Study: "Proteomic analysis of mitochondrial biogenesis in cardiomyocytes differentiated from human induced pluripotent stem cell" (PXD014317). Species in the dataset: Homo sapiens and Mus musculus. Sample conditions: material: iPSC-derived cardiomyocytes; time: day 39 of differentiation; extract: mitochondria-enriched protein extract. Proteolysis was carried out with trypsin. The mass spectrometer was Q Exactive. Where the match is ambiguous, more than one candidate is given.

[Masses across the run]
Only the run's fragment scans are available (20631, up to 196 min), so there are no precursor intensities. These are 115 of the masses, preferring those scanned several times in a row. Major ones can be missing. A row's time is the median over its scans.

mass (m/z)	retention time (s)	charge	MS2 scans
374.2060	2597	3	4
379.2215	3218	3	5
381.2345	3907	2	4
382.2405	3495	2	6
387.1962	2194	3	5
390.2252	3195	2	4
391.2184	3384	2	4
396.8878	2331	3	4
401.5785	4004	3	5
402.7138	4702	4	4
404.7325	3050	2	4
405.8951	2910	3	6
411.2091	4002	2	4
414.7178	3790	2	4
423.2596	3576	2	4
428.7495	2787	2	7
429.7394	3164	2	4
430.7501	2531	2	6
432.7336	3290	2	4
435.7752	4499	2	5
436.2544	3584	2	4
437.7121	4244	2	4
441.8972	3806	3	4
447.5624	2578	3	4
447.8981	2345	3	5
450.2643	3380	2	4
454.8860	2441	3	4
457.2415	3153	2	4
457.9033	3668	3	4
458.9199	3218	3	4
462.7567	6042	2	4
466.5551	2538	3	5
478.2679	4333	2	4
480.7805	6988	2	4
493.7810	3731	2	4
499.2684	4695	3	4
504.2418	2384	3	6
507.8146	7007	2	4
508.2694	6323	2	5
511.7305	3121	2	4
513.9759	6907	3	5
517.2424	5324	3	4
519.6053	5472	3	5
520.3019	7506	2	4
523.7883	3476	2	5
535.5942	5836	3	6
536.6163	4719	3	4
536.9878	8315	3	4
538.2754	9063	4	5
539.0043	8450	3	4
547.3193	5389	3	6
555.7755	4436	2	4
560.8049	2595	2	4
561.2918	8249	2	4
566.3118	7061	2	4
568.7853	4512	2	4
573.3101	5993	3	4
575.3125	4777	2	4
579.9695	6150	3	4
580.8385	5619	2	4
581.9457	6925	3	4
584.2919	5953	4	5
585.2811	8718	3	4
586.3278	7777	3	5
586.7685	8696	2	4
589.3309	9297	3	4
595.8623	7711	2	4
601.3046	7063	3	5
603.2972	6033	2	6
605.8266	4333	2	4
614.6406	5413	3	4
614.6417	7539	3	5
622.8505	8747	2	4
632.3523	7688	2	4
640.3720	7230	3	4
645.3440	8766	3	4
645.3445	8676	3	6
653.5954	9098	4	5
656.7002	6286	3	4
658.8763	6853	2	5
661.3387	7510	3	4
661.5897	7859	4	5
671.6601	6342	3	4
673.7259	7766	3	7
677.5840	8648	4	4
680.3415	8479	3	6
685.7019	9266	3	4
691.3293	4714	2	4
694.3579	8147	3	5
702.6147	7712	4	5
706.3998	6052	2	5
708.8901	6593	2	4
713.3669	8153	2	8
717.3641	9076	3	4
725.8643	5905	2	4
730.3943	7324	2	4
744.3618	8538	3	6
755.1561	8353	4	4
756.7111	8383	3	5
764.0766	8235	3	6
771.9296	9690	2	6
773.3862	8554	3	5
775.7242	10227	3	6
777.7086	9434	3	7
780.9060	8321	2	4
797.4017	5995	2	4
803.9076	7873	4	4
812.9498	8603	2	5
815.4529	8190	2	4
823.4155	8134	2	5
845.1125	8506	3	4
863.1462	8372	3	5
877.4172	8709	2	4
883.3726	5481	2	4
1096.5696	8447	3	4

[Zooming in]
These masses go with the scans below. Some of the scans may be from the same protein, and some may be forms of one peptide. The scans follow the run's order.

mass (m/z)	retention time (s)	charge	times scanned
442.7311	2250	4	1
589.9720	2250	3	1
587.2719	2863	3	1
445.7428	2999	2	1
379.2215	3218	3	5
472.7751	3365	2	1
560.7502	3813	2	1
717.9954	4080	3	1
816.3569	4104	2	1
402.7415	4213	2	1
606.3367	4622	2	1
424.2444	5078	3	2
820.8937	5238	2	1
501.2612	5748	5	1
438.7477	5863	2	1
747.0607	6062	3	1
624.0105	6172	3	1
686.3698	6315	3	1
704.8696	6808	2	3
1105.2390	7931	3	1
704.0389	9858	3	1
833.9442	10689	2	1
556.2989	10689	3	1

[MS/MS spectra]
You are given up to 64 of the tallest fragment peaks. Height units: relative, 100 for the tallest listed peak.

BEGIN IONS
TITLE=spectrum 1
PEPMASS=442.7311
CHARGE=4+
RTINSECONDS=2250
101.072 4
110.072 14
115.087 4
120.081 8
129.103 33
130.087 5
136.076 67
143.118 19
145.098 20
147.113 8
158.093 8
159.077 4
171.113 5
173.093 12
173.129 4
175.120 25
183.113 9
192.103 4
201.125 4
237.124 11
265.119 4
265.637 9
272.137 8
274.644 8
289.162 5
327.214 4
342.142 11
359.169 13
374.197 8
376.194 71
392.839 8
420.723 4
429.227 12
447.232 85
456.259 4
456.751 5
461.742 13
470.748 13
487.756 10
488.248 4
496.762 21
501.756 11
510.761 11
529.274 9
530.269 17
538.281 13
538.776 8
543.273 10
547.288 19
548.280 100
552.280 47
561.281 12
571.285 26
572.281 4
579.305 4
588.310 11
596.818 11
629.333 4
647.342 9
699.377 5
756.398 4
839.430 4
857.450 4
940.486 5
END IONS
Candidates: {"AVREDKGTYTVTASNR": 0.99}
Source protein: Titin (TTN, Q8WZ42)
Assigned peaks: immonium Y = 136.076, a2+ = 143.118, int TA-CO = 145.098, y1-NH3+ = 158.093, int GT = 159.077, b2+ = 171.113, int TA = 173.093, int TV-CO = 173.129, y1+ = 175.120, int TV-H2O = 183.113, int TV = 201.125, int TY-CO = 237.124, int TY = 265.119, y5-H2O++ = 265.637, y2-NH3+ = 272.137, y5++ = 274.644, y2+ = 289.162, b3+ = 327.214, y3-NH3+ = 359.169, y3+ = 376.194, b8++ = 429.227, y4+ = 447.232, b4+ = 456.259, b9-H2O++ = 501.756, b9++ = 510.761, int REDK = 529.274, y5-H2O+ = 530.269, y5+ = 548.280, b10-H2O++ = 552.280, b10++ = 561.281, b5+ = 571.285, y6-H2O+ = 629.333, y6+ = 647.342, b6+ = 699.377, b7+ = 756.398, b8-H2O+ = 839.430, b8+ = 857.450

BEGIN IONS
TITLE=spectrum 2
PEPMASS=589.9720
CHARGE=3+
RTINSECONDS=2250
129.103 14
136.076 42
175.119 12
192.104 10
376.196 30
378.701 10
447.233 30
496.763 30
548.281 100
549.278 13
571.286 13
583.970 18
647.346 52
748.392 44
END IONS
Same neutral mass as scan 1, at another charge and at about the same time. The peaks in common include scan 1's b5+, y1+, y3+, y4+, y5+ and y6+.
Candidates: {"AVREDKGTYTVTASNR": 0.99}
Source protein: Titin (TTN, Q8WZ42)
Assigned peaks: immonium Y = 136.076, y1+ = 175.119, y3+ = 376.196, b7++ = 378.701, y4+ = 447.233, y5+ = 548.281, b5+ = 571.286, prec-H2O+++ = 583.970, y6+ = 647.346, y7+ = 748.392

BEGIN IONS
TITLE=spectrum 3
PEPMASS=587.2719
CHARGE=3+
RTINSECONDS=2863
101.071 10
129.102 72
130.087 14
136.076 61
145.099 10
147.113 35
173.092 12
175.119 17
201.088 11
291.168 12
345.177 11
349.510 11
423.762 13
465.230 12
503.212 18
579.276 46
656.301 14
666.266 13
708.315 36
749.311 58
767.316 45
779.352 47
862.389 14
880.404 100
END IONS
Candidates: {"KDSGDYTITAENSSGSK": 0.99}
Source protein: Titin (TTN, Q8WZ42)
Assigned peaks: y1-H2O+ = 129.102, y1-NH3+ = 130.087, immonium Y = 136.076, int TA-CO = 145.099, y1+ = 147.113, int TA = 173.092, int AE = 201.088, y3+ = 291.168, y5+ = 465.230, b5+ = 503.212, y6+ = 579.276, b6+ = 666.266, y7+ = 708.315, b7-H2O+ = 749.311, b7+ = 767.316, y8+ = 779.352, b8-H2O+ = 862.389, b8+ = 880.404

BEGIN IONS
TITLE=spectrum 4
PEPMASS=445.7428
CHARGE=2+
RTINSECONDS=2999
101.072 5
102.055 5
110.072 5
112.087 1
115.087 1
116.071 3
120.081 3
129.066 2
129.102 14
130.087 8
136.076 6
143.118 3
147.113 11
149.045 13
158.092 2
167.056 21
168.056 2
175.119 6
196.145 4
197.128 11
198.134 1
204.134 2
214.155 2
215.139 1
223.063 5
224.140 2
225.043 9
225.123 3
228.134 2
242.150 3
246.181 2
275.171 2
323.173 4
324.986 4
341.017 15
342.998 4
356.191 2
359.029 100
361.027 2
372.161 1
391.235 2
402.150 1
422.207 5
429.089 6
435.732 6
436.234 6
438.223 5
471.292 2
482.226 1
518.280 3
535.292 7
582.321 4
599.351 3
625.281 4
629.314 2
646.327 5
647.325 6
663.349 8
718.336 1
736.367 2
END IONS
Candidates: {"GGIQIM[Oxidation]AGK": 0.90}
Source protein: Titin (TTN, Q8WZ42)
Assigned peaks: immonium Q = 101.072, y1-H2O+ = 129.102, y1-NH3+ = 130.087, y1+ = 147.113, y2+ = 204.134, b3+ = 228.134, y3+ = 275.171, b4+ = 356.191, y4+ = 422.207, y5-CH4SO+ = 471.292, y5+ = 535.292, y6-CH4SO+ = 599.351, y6-NH3+ = 646.327, y6+ = 663.349

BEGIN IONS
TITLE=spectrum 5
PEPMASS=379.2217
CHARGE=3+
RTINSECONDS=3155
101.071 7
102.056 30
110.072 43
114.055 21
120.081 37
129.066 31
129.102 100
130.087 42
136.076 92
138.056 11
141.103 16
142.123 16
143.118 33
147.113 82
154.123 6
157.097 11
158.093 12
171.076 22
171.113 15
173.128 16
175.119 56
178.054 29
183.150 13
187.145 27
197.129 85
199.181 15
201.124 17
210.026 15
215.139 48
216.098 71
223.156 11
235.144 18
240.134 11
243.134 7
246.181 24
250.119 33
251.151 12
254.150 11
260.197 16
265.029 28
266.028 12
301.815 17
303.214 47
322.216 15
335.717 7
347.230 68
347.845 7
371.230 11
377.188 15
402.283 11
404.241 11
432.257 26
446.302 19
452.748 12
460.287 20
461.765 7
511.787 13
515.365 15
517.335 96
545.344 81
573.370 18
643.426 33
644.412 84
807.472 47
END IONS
Candidates: {"ITNYVIEKR": 0.50, "ITNYVLEKR": 0.50}
Source protein: Titin (TTN, Q8WZ42)
Assigned peaks (top candidate): immonium E = 102.056, immonium Y = 136.076, y1-NH3+ = 158.093, y1+ = 175.119, a2+ = 187.145, b2-H2O+ = 197.129, b2+ = 215.139, y2+ = 303.214, int IEK = 371.230, y6++ = 404.241, y3+ = 432.257, y7-NH3++ = 452.748, y8++ = 511.787, y4+ = 545.344, y5+ = 644.412, y6+ = 807.472

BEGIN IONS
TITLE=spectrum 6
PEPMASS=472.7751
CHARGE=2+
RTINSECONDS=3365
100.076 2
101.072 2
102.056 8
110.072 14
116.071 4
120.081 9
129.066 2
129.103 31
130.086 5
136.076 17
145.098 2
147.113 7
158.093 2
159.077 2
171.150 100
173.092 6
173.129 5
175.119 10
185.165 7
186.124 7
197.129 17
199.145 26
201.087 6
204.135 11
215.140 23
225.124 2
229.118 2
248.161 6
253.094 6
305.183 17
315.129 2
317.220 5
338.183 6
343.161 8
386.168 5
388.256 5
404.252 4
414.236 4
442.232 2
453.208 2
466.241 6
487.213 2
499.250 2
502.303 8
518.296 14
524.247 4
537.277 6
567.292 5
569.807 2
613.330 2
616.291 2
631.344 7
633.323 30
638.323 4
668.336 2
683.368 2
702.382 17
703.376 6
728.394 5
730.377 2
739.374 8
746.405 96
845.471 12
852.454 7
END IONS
Candidates: {"VVIDNVGTK": 0.99}
Source protein: Titin (TTN, Q8WZ42)
Assigned peaks: y1-H2O+ = 129.103, y1-NH3+ = 130.086, y1+ = 147.113, int GT = 159.077, a2+ = 171.150, b2+ = 199.145, int ID = 229.118, y2+ = 248.161, y3+ = 305.183, int IDN = 343.161, int DNVG = 386.168, y4+ = 404.252, y8-H2O++ = 414.236, int VIDN = 442.232, y5+ = 518.296, y6-NH3+ = 616.291, y6+ = 633.323, y7-H2O+ = 728.394, y7+ = 746.405, y8+ = 845.471
Probable second peptide in the scan: EIAENALGK, charge 2, m/z 472.76; its peaks: y2+ = 204.135, y3+ = 317.220, y4+ = 388.256, y5+ = 502.303, y6+ = 631.344, y7+ = 702.382

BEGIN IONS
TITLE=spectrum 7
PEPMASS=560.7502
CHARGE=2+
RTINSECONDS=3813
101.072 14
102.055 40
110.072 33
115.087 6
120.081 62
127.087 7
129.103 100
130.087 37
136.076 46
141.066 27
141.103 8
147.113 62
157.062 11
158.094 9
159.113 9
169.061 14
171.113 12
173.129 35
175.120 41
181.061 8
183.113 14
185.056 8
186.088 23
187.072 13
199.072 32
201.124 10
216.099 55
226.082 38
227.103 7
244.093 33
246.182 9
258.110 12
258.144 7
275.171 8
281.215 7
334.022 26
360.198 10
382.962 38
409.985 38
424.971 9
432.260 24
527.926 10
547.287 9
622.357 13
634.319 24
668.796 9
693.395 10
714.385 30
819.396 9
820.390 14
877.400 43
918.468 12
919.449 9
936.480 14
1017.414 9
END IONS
Candidates: {"NEGGESDWVK": 0.99}
Source protein: Titin (TTN, Q8WZ42)
Assigned peaks: immonium E = 102.055, y1-H2O+ = 129.103, y1-NH3+ = 130.087, y1+ = 147.113, a2+ = 216.099, b2-H2O+ = 226.082, b2+ = 244.093, y2+ = 246.182, y3+ = 432.260, y4+ = 547.287, y5+ = 634.319, y7+ = 820.390, y8+ = 877.400

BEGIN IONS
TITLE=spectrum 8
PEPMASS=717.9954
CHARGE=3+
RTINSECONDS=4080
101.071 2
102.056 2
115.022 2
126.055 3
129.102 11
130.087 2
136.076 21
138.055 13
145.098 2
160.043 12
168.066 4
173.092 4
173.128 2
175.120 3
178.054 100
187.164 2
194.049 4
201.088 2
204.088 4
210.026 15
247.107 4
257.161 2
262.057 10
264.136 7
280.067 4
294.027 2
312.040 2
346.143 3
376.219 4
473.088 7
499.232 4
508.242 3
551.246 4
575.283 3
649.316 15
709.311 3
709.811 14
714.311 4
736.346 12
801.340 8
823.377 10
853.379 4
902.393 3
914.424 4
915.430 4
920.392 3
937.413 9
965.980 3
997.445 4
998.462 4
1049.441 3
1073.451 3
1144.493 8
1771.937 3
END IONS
Candidates: {"KDSGYYSLTAENSSGTDTQK": 0.99}
Source protein: Titin (TTN, Q8WZ42)
Assigned peaks: immonium Q = 101.071, immonium E = 102.056, y1-H2O+ = 129.102, y1-NH3+ = 130.087, immonium Y = 136.076, y2-H2O+ = 257.161, y3+ = 376.219, b9-H2O++ = 499.232, b9++ = 508.242, b5+ = 551.246, y6+ = 649.316, b6+ = 714.311, y7+ = 736.346, b7+ = 801.340, y8+ = 823.377, b8+ = 914.424, b8+ M+1 = 915.430, y9-NH3+ = 920.392, y9+ = 937.413, y10-NH3+ = 1049.441

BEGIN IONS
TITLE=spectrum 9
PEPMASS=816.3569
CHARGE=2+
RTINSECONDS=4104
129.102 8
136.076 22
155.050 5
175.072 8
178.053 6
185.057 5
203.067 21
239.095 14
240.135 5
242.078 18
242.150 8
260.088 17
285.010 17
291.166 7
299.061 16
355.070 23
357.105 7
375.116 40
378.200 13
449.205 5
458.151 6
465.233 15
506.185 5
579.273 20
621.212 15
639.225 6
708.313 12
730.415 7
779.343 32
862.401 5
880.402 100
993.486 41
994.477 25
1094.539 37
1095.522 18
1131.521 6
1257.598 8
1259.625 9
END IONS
Against scan 3, the neutral mass is about 128.09 Da lighter. The peaks in common include that scan's y3+, y5+, y6+, y7+ and y8+. Moved by the same mass: that scan's b5+ to 375.116 (b4+ here), b7+ to 639.225 (b6+ here).
Candidates: {"DSGDYTITAENSSGSK": 0.99}
Source protein: Titin (TTN, Q8WZ42)
Assigned peaks: y1-H2O+ = 129.102, immonium Y = 136.076, a2+ = 175.072, b2-H2O+ = 185.057, b2+ = 203.067, b3-H2O+ = 242.078, b3+ = 260.088, y3+ = 291.166, b4-H2O+ = 357.105, b4+ = 375.116, y4+ = 378.200, y5+ = 465.233, y6+ = 579.273, b6-H2O+ = 621.212, b6+ = 639.225, y7+ = 708.313, y8+ = 779.343, y9-H2O+ = 862.401, y9+ = 880.402, y10+ = 993.486, y11+ = 1094.539, y12+ = 1257.598

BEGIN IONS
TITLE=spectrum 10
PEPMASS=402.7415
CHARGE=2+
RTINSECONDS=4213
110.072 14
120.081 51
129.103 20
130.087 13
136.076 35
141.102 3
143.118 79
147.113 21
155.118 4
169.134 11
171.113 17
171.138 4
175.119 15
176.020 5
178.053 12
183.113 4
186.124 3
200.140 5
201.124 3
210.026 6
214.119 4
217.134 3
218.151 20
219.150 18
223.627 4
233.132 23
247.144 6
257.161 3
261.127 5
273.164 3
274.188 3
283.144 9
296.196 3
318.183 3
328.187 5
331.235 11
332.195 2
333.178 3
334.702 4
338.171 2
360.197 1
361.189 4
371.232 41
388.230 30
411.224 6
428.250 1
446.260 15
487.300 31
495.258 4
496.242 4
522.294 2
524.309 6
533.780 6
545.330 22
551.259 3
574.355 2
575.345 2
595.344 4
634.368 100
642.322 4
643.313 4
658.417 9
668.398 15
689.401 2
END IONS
Candidates: {"AVFVNVR": 0.99}
Source protein: Titin (TTN, Q8WZ42)
Assigned peaks: immonium F = 120.081, a2+ = 143.118, b2+ = 171.113, y1+ = 175.119, int VN-CO = 186.124, int VN = 214.119, int VF-CO = 219.150, int VF = 247.144, y2-NH3+ = 257.161, y2+ = 274.188, b3+ = 318.183, int FVN = 361.189, y3+ = 388.230, y4+ = 487.300, y5+ = 634.368
Probable second peptide in the scan: M[Oxidation]LVDLAK, charge 2, m/z 403.23; its peaks: y1+ = 147.113, y2+ = 218.151, b2+ = 261.127, y3+ = 331.235, b3+ = 360.197, y4+ = 446.260, y5+ = 545.330, y6+ = 658.417

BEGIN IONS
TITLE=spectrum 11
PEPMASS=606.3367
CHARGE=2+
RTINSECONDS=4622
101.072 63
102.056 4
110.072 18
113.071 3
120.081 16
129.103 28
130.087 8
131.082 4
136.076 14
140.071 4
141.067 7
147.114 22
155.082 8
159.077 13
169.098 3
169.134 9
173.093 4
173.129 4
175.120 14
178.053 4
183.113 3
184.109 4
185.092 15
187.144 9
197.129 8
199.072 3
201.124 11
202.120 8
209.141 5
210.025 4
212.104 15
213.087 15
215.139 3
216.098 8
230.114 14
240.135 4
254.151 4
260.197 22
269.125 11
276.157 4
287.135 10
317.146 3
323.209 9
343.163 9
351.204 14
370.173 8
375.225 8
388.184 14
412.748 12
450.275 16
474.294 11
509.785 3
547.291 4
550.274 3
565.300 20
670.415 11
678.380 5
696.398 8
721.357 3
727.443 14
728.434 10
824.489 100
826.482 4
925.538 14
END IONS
Candidates: {"ASQTPGPVVDLK": 0.99}
Source protein: Titin (TTN, Q8WZ42)
Assigned peaks: immonium Q = 101.072, y1-H2O+ = 129.103, y1-NH3+ = 130.087, a2+ = 131.082, b2-H2O+ = 141.067, y1+ = 147.114, b2+ = 159.077, int GPV = 254.151, y2+ = 260.197, b3-H2O+ = 269.125, b3+ = 287.135, int SQT = 317.146, int PGPV = 351.204, b4-H2O+ = 370.173, y3+ = 375.225, b4+ = 388.184, y8++ = 412.748, int PGPVV = 450.275, y4+ = 474.294, int PGPVVD = 565.300, y6+ = 670.415, b8-NH3+ = 721.357, y7+ = 727.443, y8+ = 824.489, y9+ = 925.538

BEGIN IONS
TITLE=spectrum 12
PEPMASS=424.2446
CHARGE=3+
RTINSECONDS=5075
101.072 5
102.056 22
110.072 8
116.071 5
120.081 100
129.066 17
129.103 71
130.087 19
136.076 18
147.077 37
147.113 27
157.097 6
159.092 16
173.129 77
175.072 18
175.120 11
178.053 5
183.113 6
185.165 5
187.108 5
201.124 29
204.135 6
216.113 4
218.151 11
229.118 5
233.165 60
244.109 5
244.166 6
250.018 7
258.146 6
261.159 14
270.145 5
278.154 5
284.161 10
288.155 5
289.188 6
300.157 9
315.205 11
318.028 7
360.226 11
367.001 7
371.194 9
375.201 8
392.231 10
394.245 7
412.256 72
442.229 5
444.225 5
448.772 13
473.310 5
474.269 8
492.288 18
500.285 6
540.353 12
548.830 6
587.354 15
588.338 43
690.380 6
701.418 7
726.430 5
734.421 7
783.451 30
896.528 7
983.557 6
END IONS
Candidates: {"SSISLGWKPPAK": 0.99}
Source protein: Titin (TTN, Q8WZ42)
Assigned peaks: y1-H2O+ = 129.103, y1-NH3+ = 130.087, a2+ = 147.077, y1+ = 147.113, immonium W = 159.092, b2+ = 175.072, y2-NH3+ = 201.124, y2+ = 218.151, int SLG = 258.146, b3-H2O+ = 270.145, b3+ = 288.155, y3+ = 315.205, y7++ = 392.231, y4-H2O+ = 394.245, y4+ = 412.256, int SLGW = 444.225, y8++ = 448.772, y9++ = 492.288, y5+ = 540.353, y10++ = 548.830, y6+ = 726.430, y7+ = 783.451, y8+ = 896.528, y9+ = 983.557

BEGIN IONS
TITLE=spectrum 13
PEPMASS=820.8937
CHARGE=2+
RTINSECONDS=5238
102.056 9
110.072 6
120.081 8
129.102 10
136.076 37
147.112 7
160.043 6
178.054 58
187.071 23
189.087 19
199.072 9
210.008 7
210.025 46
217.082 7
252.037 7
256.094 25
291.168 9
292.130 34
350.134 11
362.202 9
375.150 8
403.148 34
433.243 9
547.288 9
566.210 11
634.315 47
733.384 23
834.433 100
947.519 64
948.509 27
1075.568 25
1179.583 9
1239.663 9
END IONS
Candidates: {"DTGEYQITVSNAAGSK": 0.99}
Source protein: Titin (TTN, Q8WZ42)
Assigned peaks: immonium E = 102.056, y1-H2O+ = 129.102, immonium Y = 136.076, y1+ = 147.112, int GE = 187.071, a2+ = 189.087, b2-H2O+ = 199.072, b2+ = 217.082, b3-H2O+ = 256.094, y3+ = 291.168, int YQ = 292.130, int GEY = 350.134, y4+ = 362.202, a4+ = 375.150, b4+ = 403.148, y5+ = 433.243, y6+ = 547.288, b5+ = 566.210, y7+ = 634.315, y8+ = 733.384, y9+ = 834.433, y10+ = 947.519, y11+ = 1075.568

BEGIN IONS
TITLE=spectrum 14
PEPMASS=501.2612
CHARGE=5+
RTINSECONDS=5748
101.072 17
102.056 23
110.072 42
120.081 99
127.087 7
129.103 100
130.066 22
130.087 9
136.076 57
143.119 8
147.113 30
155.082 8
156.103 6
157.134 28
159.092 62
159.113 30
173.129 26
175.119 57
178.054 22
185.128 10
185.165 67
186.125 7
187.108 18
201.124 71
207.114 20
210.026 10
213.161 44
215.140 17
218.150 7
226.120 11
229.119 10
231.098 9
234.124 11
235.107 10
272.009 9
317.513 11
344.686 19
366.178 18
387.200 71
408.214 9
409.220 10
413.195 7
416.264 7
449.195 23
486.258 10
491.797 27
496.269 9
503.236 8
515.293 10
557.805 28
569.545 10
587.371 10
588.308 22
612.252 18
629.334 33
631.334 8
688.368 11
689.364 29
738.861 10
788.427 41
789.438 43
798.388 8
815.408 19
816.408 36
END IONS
Candidates: {"DLHHVDVDKTEVSLVWNKPDR": 0.99}
Source protein: Titin (TTN, Q8WZ42)
Assigned peaks: immonium E = 102.056, immonium H = 110.072, immonium W = 159.092, y1+ = 175.119, a2+ = 201.124, b2+ = 229.119, b3+ = 366.178, y3+ = 387.200, y6++ = 408.214, b4+ = 503.236, y4+ = 515.293, y9++ = 557.805, y5+ = 629.334, b7-H2O+ = 798.388, y6+ = 815.408, b7+ = 816.408

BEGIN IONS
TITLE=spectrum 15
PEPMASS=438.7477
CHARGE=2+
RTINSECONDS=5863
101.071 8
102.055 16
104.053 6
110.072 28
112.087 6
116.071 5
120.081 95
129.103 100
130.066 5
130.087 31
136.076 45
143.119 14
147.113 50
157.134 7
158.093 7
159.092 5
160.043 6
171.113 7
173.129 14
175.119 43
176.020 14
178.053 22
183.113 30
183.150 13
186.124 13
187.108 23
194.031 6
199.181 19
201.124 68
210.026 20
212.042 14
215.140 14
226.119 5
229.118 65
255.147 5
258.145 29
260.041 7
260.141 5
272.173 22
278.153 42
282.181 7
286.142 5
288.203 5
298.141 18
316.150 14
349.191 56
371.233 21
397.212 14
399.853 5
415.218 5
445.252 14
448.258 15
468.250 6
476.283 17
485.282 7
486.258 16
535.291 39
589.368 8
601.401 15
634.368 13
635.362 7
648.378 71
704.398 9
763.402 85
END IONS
Candidates: {"IDLSVAMK": 0.99}
Source protein: Titin (TTN, Q8WZ42)
Assigned peaks: immonium M = 104.053, y1-H2O+ = 129.103, y1-NH3+ = 130.087, y1+ = 147.113, a2+ = 201.124, b2+ = 229.118, int SVA = 258.145, y2-H2O+ = 260.141, y2+ = 278.153, int DLS-H2O = 298.141, int DLS = 316.150, y3+ = 349.191, int DLSV = 415.218, y4+ = 448.258, y5+ = 535.291, y6+ = 648.378, y7+ = 763.402

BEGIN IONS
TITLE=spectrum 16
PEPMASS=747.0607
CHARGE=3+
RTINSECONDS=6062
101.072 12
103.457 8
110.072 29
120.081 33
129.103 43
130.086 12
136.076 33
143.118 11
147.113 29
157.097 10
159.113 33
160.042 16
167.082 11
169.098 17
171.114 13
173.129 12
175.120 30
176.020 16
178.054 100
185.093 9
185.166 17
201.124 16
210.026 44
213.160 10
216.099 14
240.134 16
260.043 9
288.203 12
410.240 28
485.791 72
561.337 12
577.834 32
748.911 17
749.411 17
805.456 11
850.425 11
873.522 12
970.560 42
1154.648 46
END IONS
Candidates: {"VSAENEIGIGDPSPPSKPVFAK": 0.90}
Source protein: Titin (TTN, Q8WZ42)
Assigned peaks: immonium F = 120.081, y1-H2O+ = 129.103, y1-NH3+ = 130.086, int IG-CO = 143.118, y1+ = 147.113, int PS-CO = 157.097, a2+ = 159.113, int PS-H2O = 167.082, b2-H2O+ = 169.098, int IG = 171.114, int PS = 185.093, y2-NH3+ = 201.124, b3-H2O+ = 240.134, int PPSK = 410.240, y9++ = 485.791, y5+ = 561.337, y11++ = 577.834, y15++ = 748.911, y15++ M+1 = 749.411, y16++ = 805.456, y8+ = 873.522

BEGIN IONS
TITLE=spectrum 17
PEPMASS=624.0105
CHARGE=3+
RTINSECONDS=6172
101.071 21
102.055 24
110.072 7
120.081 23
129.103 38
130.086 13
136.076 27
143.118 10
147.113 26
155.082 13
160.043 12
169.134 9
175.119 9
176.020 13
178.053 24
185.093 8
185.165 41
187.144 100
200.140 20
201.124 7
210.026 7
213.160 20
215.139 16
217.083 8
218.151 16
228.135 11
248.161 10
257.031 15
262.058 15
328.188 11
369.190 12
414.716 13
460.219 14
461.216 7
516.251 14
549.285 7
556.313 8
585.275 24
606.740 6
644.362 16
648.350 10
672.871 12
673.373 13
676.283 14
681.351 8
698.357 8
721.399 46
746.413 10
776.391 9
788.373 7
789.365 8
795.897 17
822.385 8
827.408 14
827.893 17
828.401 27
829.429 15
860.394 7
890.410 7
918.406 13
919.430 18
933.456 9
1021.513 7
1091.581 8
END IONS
Candidates: {"VLDTPGPVSDLKVSDVTK": 0.99}
Source protein: Titin (TTN, Q8WZ42)
Assigned peaks: y1-H2O+ = 129.103, y1-NH3+ = 130.086, y1+ = 147.113, a2+ = 185.165, b2+ = 213.160, y2+ = 248.161, b3+ = 328.188, y5+ = 549.285, y12++ = 644.362, y6+ = 648.350, y13++ = 672.871, y13++ M+1 = 673.373, y14++ = 721.399, y16++ = 829.429

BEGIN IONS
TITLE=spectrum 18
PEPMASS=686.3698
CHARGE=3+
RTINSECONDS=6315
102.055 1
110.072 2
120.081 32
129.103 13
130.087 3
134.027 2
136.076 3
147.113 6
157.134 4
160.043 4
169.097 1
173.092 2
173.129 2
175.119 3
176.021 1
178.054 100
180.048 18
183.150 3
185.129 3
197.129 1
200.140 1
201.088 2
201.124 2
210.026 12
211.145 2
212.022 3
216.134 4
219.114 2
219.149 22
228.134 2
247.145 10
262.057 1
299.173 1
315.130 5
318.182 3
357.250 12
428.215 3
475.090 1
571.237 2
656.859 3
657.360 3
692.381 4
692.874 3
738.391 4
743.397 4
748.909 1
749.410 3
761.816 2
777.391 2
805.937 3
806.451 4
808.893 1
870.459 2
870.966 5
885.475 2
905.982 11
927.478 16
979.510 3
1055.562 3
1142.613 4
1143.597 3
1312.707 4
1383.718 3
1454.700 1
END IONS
Candidates: {"VFAENLAGLSKPSPSSDPIK": 0.99}
Source protein: Titin (TTN, Q8WZ42)
Assigned peaks: immonium E = 102.055, immonium F = 120.081, y1-H2O+ = 129.103, y1-NH3+ = 130.087, y1+ = 147.113, a2+ = 219.149, b2+ = 247.145, int NLA = 299.173, int AEN = 315.130, b3+ = 318.182, y3+ = 357.250, int AENL = 428.215, int PSPSSD = 571.237, y13++ = 656.859, y13++ M+1 = 657.360, y14++ = 692.381, y7+ = 743.397, y15++ = 748.909, y16++ = 805.937, y17++ = 870.459, y18++ = 905.982, y9+ = 927.478, y19++ = 979.510, y10+ = 1055.562, y11+ = 1142.613, y13+ = 1312.707

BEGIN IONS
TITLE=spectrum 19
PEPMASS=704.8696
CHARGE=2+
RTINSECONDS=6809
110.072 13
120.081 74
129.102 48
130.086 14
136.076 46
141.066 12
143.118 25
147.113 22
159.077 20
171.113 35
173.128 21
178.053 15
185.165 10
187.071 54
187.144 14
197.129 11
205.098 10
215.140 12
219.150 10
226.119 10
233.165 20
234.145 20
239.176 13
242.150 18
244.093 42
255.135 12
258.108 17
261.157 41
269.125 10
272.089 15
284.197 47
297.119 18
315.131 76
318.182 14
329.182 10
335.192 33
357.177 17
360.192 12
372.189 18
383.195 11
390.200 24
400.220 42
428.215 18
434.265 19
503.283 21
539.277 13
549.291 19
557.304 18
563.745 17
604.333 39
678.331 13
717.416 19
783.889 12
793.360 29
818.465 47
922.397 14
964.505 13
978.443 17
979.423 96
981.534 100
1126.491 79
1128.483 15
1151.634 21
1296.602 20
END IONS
Candidates: {"ADAGIYTITLENK": 0.99}
Source protein: Titin (TTN, Q8WZ42)
Assigned peaks: y1-H2O+ = 129.102, y1-NH3+ = 130.086, immonium Y = 136.076, y1+ = 147.113, a2+ = 159.077, b2+ = 187.071, int AGI = 242.150, int DAG = 244.093, b3+ = 258.108, y2+ = 261.157, b4-H2O+ = 297.119, b4+ = 315.131, int LEN = 357.177, y3-H2O+ = 372.189, y3+ = 390.200, a5+ = 400.220, b5+ = 428.215, y4+ = 503.283, y5+ = 604.333, y6+ = 717.416, y7+ = 818.465, y8-NH3+ = 964.505, y8+ = 981.534, y10+ = 1151.634

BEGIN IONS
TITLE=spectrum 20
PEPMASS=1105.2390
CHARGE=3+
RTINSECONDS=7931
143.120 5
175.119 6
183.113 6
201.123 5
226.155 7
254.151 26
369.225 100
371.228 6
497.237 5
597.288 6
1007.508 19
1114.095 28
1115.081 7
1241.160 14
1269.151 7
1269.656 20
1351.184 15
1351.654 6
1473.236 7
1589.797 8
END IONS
Candidates: {"VTAVNEYGPGVPTDVPKPVLASDPLSEPDPPR": 0.90}
Source protein: Titin (TTN, Q8WZ42)
Assigned peaks: y1+ = 175.119, b2-H2O+ = 183.113, b2+ = 201.123, int PK = 226.155, b3-H2O+ = 254.151, y3+ = 369.225, b4+ = 371.228, b6-NH3+ = 597.288, y9+ = 1007.508, y21++ = 1114.095, y25++ = 1269.151, y25++ M+1 = 1269.656, b29++ = 1473.236, y15+ = 1589.797

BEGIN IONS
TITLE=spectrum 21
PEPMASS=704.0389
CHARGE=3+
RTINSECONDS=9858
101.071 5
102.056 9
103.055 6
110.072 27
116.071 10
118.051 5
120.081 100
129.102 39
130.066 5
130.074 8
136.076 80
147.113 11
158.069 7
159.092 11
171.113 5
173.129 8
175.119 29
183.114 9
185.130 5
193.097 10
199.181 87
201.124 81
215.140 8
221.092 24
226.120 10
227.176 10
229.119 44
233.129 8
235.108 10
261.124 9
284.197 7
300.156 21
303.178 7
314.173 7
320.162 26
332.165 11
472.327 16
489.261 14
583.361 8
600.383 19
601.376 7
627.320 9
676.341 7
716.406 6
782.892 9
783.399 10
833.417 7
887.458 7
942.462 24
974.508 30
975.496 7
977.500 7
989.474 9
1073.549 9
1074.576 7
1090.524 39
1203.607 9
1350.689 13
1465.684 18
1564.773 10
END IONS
Candidates: {"IIGYVVDFLTEENKWQR": 0.99}
Source protein: Titin (TTN, Q8WZ42)
Assigned peaks: immonium Q = 101.071, immonium E = 102.056, immonium F = 120.081, immonium Y = 136.076, immonium W = 159.092, int IG = 171.113, y1+ = 175.119, int GY-CO = 193.097, a2+ = 199.181, int LT = 215.140, int GY = 221.092, b2+ = 227.176, b3+ = 284.197, y2+ = 303.178, int VVD = 314.173, int GYV = 320.162, y3+ = 489.261, y12++ = 782.892, y12++ M+1 = 783.399, y15++ = 942.462, y7+ = 989.474, y8+ = 1090.524, y9+ = 1203.607, y10+ = 1350.689, y11+ = 1465.684, y12+ = 1564.773

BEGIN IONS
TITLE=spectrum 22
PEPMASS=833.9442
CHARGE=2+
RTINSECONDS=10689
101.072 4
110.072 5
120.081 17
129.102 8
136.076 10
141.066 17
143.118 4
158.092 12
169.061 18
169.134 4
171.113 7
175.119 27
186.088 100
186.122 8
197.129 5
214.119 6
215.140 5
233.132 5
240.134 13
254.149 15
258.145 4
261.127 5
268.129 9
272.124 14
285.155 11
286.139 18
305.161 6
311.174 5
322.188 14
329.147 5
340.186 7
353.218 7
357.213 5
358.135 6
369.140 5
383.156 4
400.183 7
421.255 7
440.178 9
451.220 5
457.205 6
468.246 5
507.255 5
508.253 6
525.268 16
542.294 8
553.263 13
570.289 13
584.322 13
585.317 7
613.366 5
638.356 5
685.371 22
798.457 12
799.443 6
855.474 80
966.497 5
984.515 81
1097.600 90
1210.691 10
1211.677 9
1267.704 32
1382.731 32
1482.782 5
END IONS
Candidates: {"ANVDGLLEGLTYVFR": 0.99}
Source protein: Titin (TTN, Q8WZ42)
Assigned peaks: immonium F = 120.081, immonium Y = 136.076, int GL-CO = 143.118, a2+ = 158.092, b2-NH3+ = 169.061, int GL = 171.113, y1+ = 175.119, b2+ = 186.088, int NV-CO = 186.122, int LT-H2O = 197.129, int NV = 214.119, int LT = 215.140, b3-NH3+ = 268.129, int VDG = 272.124, b3+ = 285.155, int DGL = 286.139, y2-NH3+ = 305.161, y2+ = 322.188, int NVD = 329.147, b4-NH3+ = 383.156, b4+ = 400.183, y3+ = 421.255, b5-NH3+ = 440.178, b5+ = 457.205, a6+ = 542.294, b6-NH3+ = 553.263, b6+ = 570.289, y4+ = 584.322, y5+ = 685.371, y6+ = 798.457, y7+ = 855.474, y8-H2O+ = 966.497, y8+ = 984.515, y9+ = 1097.600, y10+ = 1210.691, y11+ = 1267.704, y12+ = 1382.731

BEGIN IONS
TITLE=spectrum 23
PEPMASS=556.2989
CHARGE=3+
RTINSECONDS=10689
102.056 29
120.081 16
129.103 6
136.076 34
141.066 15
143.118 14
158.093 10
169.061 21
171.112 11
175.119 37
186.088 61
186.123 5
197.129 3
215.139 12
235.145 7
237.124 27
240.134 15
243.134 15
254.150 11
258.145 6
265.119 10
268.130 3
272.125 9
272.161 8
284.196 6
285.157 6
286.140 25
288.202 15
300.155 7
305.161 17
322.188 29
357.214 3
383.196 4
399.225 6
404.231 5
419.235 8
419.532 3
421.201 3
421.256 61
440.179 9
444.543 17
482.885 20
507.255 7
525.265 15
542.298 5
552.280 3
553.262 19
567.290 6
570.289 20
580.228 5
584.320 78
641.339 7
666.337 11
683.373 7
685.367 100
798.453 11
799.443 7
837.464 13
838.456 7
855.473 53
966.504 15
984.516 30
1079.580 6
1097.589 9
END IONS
Same neutral mass as scan 22, at another charge and at about the same time. Recurring here: scan 22's y1+, y2+, y3+, y4+, y5+, y6+, y7+ and y8+.
Candidates: {"ANVDGLLEGLTYVFR": 0.99}
Source protein: Titin (TTN, Q8WZ42)
Assigned peaks: immonium E = 102.056, immonium F = 120.081, immonium Y = 136.076, int GL-CO = 143.118, a2+ = 158.093, b2-NH3+ = 169.061, int GL = 171.112, y1+ = 175.119, b2+ = 186.088, int LT-H2O = 197.129, int LT = 215.139, int TY-CO = 237.124, int LE = 243.134, int GLT-H2O = 254.150, int TY = 265.119, b3-NH3+ = 268.130, int VDG = 272.125, int GLT = 272.161, int GLL = 284.196, b3+ = 285.157, int DGL = 286.140, int LEG = 300.155, y2-NH3+ = 305.161, y2+ = 322.188, int DGLL = 399.225, y3-NH3+ = 404.231, y7-H2O++ = 419.235, y3+ = 421.256, b5-NH3+ = 440.179, b6-H2O+ = 552.280, b6-NH3+ = 553.262, y4-NH3+ = 567.290, b6+ = 570.289, y4+ = 584.320, b7+ = 683.373, y5+ = 685.367, y6+ = 798.453, y7-H2O+ = 837.464, y7+ = 855.473, y8-H2O+ = 966.504, y8+ = 984.516, y9-H2O+ = 1079.580

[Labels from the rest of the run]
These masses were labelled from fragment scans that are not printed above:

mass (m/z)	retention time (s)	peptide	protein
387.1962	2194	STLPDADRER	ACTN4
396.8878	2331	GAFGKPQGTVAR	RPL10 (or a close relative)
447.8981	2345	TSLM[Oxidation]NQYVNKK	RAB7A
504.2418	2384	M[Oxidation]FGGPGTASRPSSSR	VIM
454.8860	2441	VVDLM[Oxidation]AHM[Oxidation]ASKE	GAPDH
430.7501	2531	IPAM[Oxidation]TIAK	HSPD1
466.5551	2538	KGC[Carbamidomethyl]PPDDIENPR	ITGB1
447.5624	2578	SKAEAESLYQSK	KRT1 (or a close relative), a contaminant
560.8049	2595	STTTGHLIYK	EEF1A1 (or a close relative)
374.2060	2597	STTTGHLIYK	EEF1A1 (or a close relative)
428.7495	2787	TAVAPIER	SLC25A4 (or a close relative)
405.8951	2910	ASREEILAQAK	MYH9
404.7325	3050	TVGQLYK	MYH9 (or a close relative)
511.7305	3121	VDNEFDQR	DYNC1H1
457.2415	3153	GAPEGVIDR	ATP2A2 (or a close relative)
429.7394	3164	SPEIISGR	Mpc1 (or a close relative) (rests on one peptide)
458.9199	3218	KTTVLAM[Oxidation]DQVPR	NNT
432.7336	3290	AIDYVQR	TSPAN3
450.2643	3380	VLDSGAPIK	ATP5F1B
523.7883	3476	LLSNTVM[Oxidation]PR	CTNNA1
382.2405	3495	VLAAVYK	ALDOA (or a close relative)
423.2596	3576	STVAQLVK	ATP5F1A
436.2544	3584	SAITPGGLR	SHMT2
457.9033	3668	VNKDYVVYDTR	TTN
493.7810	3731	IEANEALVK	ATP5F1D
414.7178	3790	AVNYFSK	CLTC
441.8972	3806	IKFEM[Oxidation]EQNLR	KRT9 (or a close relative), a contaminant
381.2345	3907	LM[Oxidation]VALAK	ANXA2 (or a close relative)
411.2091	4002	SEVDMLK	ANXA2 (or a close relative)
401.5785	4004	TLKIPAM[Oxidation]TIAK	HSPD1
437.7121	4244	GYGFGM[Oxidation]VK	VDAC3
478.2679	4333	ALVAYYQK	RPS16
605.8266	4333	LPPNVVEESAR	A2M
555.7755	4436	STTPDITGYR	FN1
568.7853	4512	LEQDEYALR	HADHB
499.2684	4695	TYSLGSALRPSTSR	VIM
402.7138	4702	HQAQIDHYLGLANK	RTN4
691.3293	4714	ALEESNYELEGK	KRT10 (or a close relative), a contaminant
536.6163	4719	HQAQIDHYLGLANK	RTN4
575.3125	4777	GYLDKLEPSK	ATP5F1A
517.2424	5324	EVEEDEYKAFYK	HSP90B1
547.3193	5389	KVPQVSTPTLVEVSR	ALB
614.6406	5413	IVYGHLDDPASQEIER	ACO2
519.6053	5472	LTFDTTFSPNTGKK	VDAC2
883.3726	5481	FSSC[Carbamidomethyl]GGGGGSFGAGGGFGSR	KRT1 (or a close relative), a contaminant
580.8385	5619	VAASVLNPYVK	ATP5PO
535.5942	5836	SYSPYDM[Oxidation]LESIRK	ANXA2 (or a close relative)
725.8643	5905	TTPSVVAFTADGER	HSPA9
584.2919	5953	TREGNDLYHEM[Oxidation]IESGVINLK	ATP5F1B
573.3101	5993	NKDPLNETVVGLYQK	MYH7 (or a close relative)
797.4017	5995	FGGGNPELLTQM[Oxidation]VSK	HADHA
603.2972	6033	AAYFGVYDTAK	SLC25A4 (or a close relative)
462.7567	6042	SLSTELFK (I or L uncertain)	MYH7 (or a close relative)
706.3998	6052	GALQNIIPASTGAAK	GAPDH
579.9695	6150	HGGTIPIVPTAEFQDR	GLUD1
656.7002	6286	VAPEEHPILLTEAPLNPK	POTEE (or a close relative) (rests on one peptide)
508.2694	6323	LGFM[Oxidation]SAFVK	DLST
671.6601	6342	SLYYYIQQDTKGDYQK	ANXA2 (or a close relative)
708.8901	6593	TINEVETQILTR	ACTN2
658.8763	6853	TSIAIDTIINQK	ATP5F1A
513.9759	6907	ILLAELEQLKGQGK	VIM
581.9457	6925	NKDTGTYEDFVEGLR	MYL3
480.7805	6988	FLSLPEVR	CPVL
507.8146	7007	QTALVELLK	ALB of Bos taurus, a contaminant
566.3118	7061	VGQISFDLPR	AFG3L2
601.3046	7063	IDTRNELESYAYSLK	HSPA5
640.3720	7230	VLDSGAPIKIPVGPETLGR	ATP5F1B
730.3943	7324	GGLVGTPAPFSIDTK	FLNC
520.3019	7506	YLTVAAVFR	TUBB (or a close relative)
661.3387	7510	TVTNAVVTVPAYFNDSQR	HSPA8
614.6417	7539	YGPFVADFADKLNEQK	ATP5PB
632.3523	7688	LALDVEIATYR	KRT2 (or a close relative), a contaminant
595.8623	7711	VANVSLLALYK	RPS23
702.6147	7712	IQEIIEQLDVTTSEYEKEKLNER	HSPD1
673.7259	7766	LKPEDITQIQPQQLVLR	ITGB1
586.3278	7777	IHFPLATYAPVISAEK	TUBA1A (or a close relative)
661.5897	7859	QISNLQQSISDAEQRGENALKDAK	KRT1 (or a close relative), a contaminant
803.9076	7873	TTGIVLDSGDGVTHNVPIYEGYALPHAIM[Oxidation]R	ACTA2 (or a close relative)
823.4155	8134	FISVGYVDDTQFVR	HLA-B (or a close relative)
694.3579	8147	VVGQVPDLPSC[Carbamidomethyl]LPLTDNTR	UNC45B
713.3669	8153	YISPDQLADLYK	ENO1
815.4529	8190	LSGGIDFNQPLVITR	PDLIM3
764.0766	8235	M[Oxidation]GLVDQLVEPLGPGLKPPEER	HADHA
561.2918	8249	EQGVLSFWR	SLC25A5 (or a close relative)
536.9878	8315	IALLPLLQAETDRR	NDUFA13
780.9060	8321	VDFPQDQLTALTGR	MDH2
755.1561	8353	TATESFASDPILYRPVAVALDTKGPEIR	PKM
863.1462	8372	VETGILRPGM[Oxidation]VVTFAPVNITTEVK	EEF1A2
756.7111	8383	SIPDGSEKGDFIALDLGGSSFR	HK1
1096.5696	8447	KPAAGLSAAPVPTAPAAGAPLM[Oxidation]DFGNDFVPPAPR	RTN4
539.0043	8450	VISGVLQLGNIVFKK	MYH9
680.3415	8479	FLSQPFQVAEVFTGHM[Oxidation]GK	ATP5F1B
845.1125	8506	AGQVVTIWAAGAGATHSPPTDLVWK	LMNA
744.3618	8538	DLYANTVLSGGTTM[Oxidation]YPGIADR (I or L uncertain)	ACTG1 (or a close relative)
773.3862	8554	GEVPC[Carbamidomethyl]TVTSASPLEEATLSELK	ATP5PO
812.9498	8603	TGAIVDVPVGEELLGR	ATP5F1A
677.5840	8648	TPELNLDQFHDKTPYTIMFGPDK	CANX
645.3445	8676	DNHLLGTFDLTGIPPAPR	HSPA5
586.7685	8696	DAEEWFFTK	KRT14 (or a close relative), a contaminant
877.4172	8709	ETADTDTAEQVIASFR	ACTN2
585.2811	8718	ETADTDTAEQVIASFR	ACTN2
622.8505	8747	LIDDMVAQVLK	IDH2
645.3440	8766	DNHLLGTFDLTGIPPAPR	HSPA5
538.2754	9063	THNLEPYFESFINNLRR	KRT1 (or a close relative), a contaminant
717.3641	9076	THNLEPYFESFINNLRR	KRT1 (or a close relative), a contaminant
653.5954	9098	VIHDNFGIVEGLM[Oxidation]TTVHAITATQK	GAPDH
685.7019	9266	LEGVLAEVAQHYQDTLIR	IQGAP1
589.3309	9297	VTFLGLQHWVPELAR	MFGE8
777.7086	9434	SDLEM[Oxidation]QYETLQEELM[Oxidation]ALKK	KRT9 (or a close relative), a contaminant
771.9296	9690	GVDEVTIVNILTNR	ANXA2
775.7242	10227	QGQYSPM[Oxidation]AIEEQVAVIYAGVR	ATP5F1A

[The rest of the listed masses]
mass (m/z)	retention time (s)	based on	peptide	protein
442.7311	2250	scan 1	AVREDKGTYTVTASNR	TTN
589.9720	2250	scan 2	AVREDKGTYTVTASNR	TTN
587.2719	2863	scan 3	KDSGDYTITAENSSGSK	TTN
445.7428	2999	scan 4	GGIQIM[Oxidation]AGK	TTN
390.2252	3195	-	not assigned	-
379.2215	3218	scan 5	ITNYVIEKR (I or L uncertain)	TTN
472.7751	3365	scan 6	VVIDNVGTK	TTN
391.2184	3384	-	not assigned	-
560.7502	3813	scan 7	NEGGESDWVK	TTN
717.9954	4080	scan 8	KDSGYYSLTAENSSGTDTQK	TTN
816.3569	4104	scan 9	DSGDYTITAENSSGSK	TTN
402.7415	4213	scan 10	AVFVNVR	TTN
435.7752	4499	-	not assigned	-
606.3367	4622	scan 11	ASQTPGPVVDLK	TTN
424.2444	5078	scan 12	SSISLGWKPPAK	TTN
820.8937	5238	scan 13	DTGEYQITVSNAAGSK	TTN
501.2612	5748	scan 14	DLHHVDVDKTEVSLVWNKPDR	TTN
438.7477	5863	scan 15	IDLSVAMK	TTN
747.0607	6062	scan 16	VSAENEIGIGDPSPPSKPVFAK	TTN
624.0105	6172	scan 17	VLDTPGPVSDLKVSDVTK	TTN
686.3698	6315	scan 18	VFAENLAGLSKPSPSSDPIK	TTN
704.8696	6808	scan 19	ADAGIYTITLENK	TTN
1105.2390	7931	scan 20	VTAVNEYGPGVPTDVPKPVLASDPLSEPDPPR	TTN
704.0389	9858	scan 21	IIGYVVDFLTEENKWQR	TTN
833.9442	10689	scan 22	ANVDGLLEGLTYVFR	TTN
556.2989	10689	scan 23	ANVDGLLEGLTYVFR	TTN

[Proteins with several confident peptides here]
- Scans 1, 2, 3, 4, 5, 6, 7, 8, 9, 10, 11, 12, 13, 14, 15, 16, 17, 18, 19, 20, 21, 22 and 23: 21 peptides of Titin (TTN, Q8WZ42). These scans cover residues 15379-15391, 15888-15902, 16039-16047, 16077-16085, 16394-16409, 16646-16657, 17176-17184, 18013-18034, 18342-18362, 18504-18519, 18704-18723, 19106-19115, 19615-19639, 19699-19730, 19891-19910, 20222-20229, 20288-20304, 20807-20818 and 20842-20858 of its 34350 residues.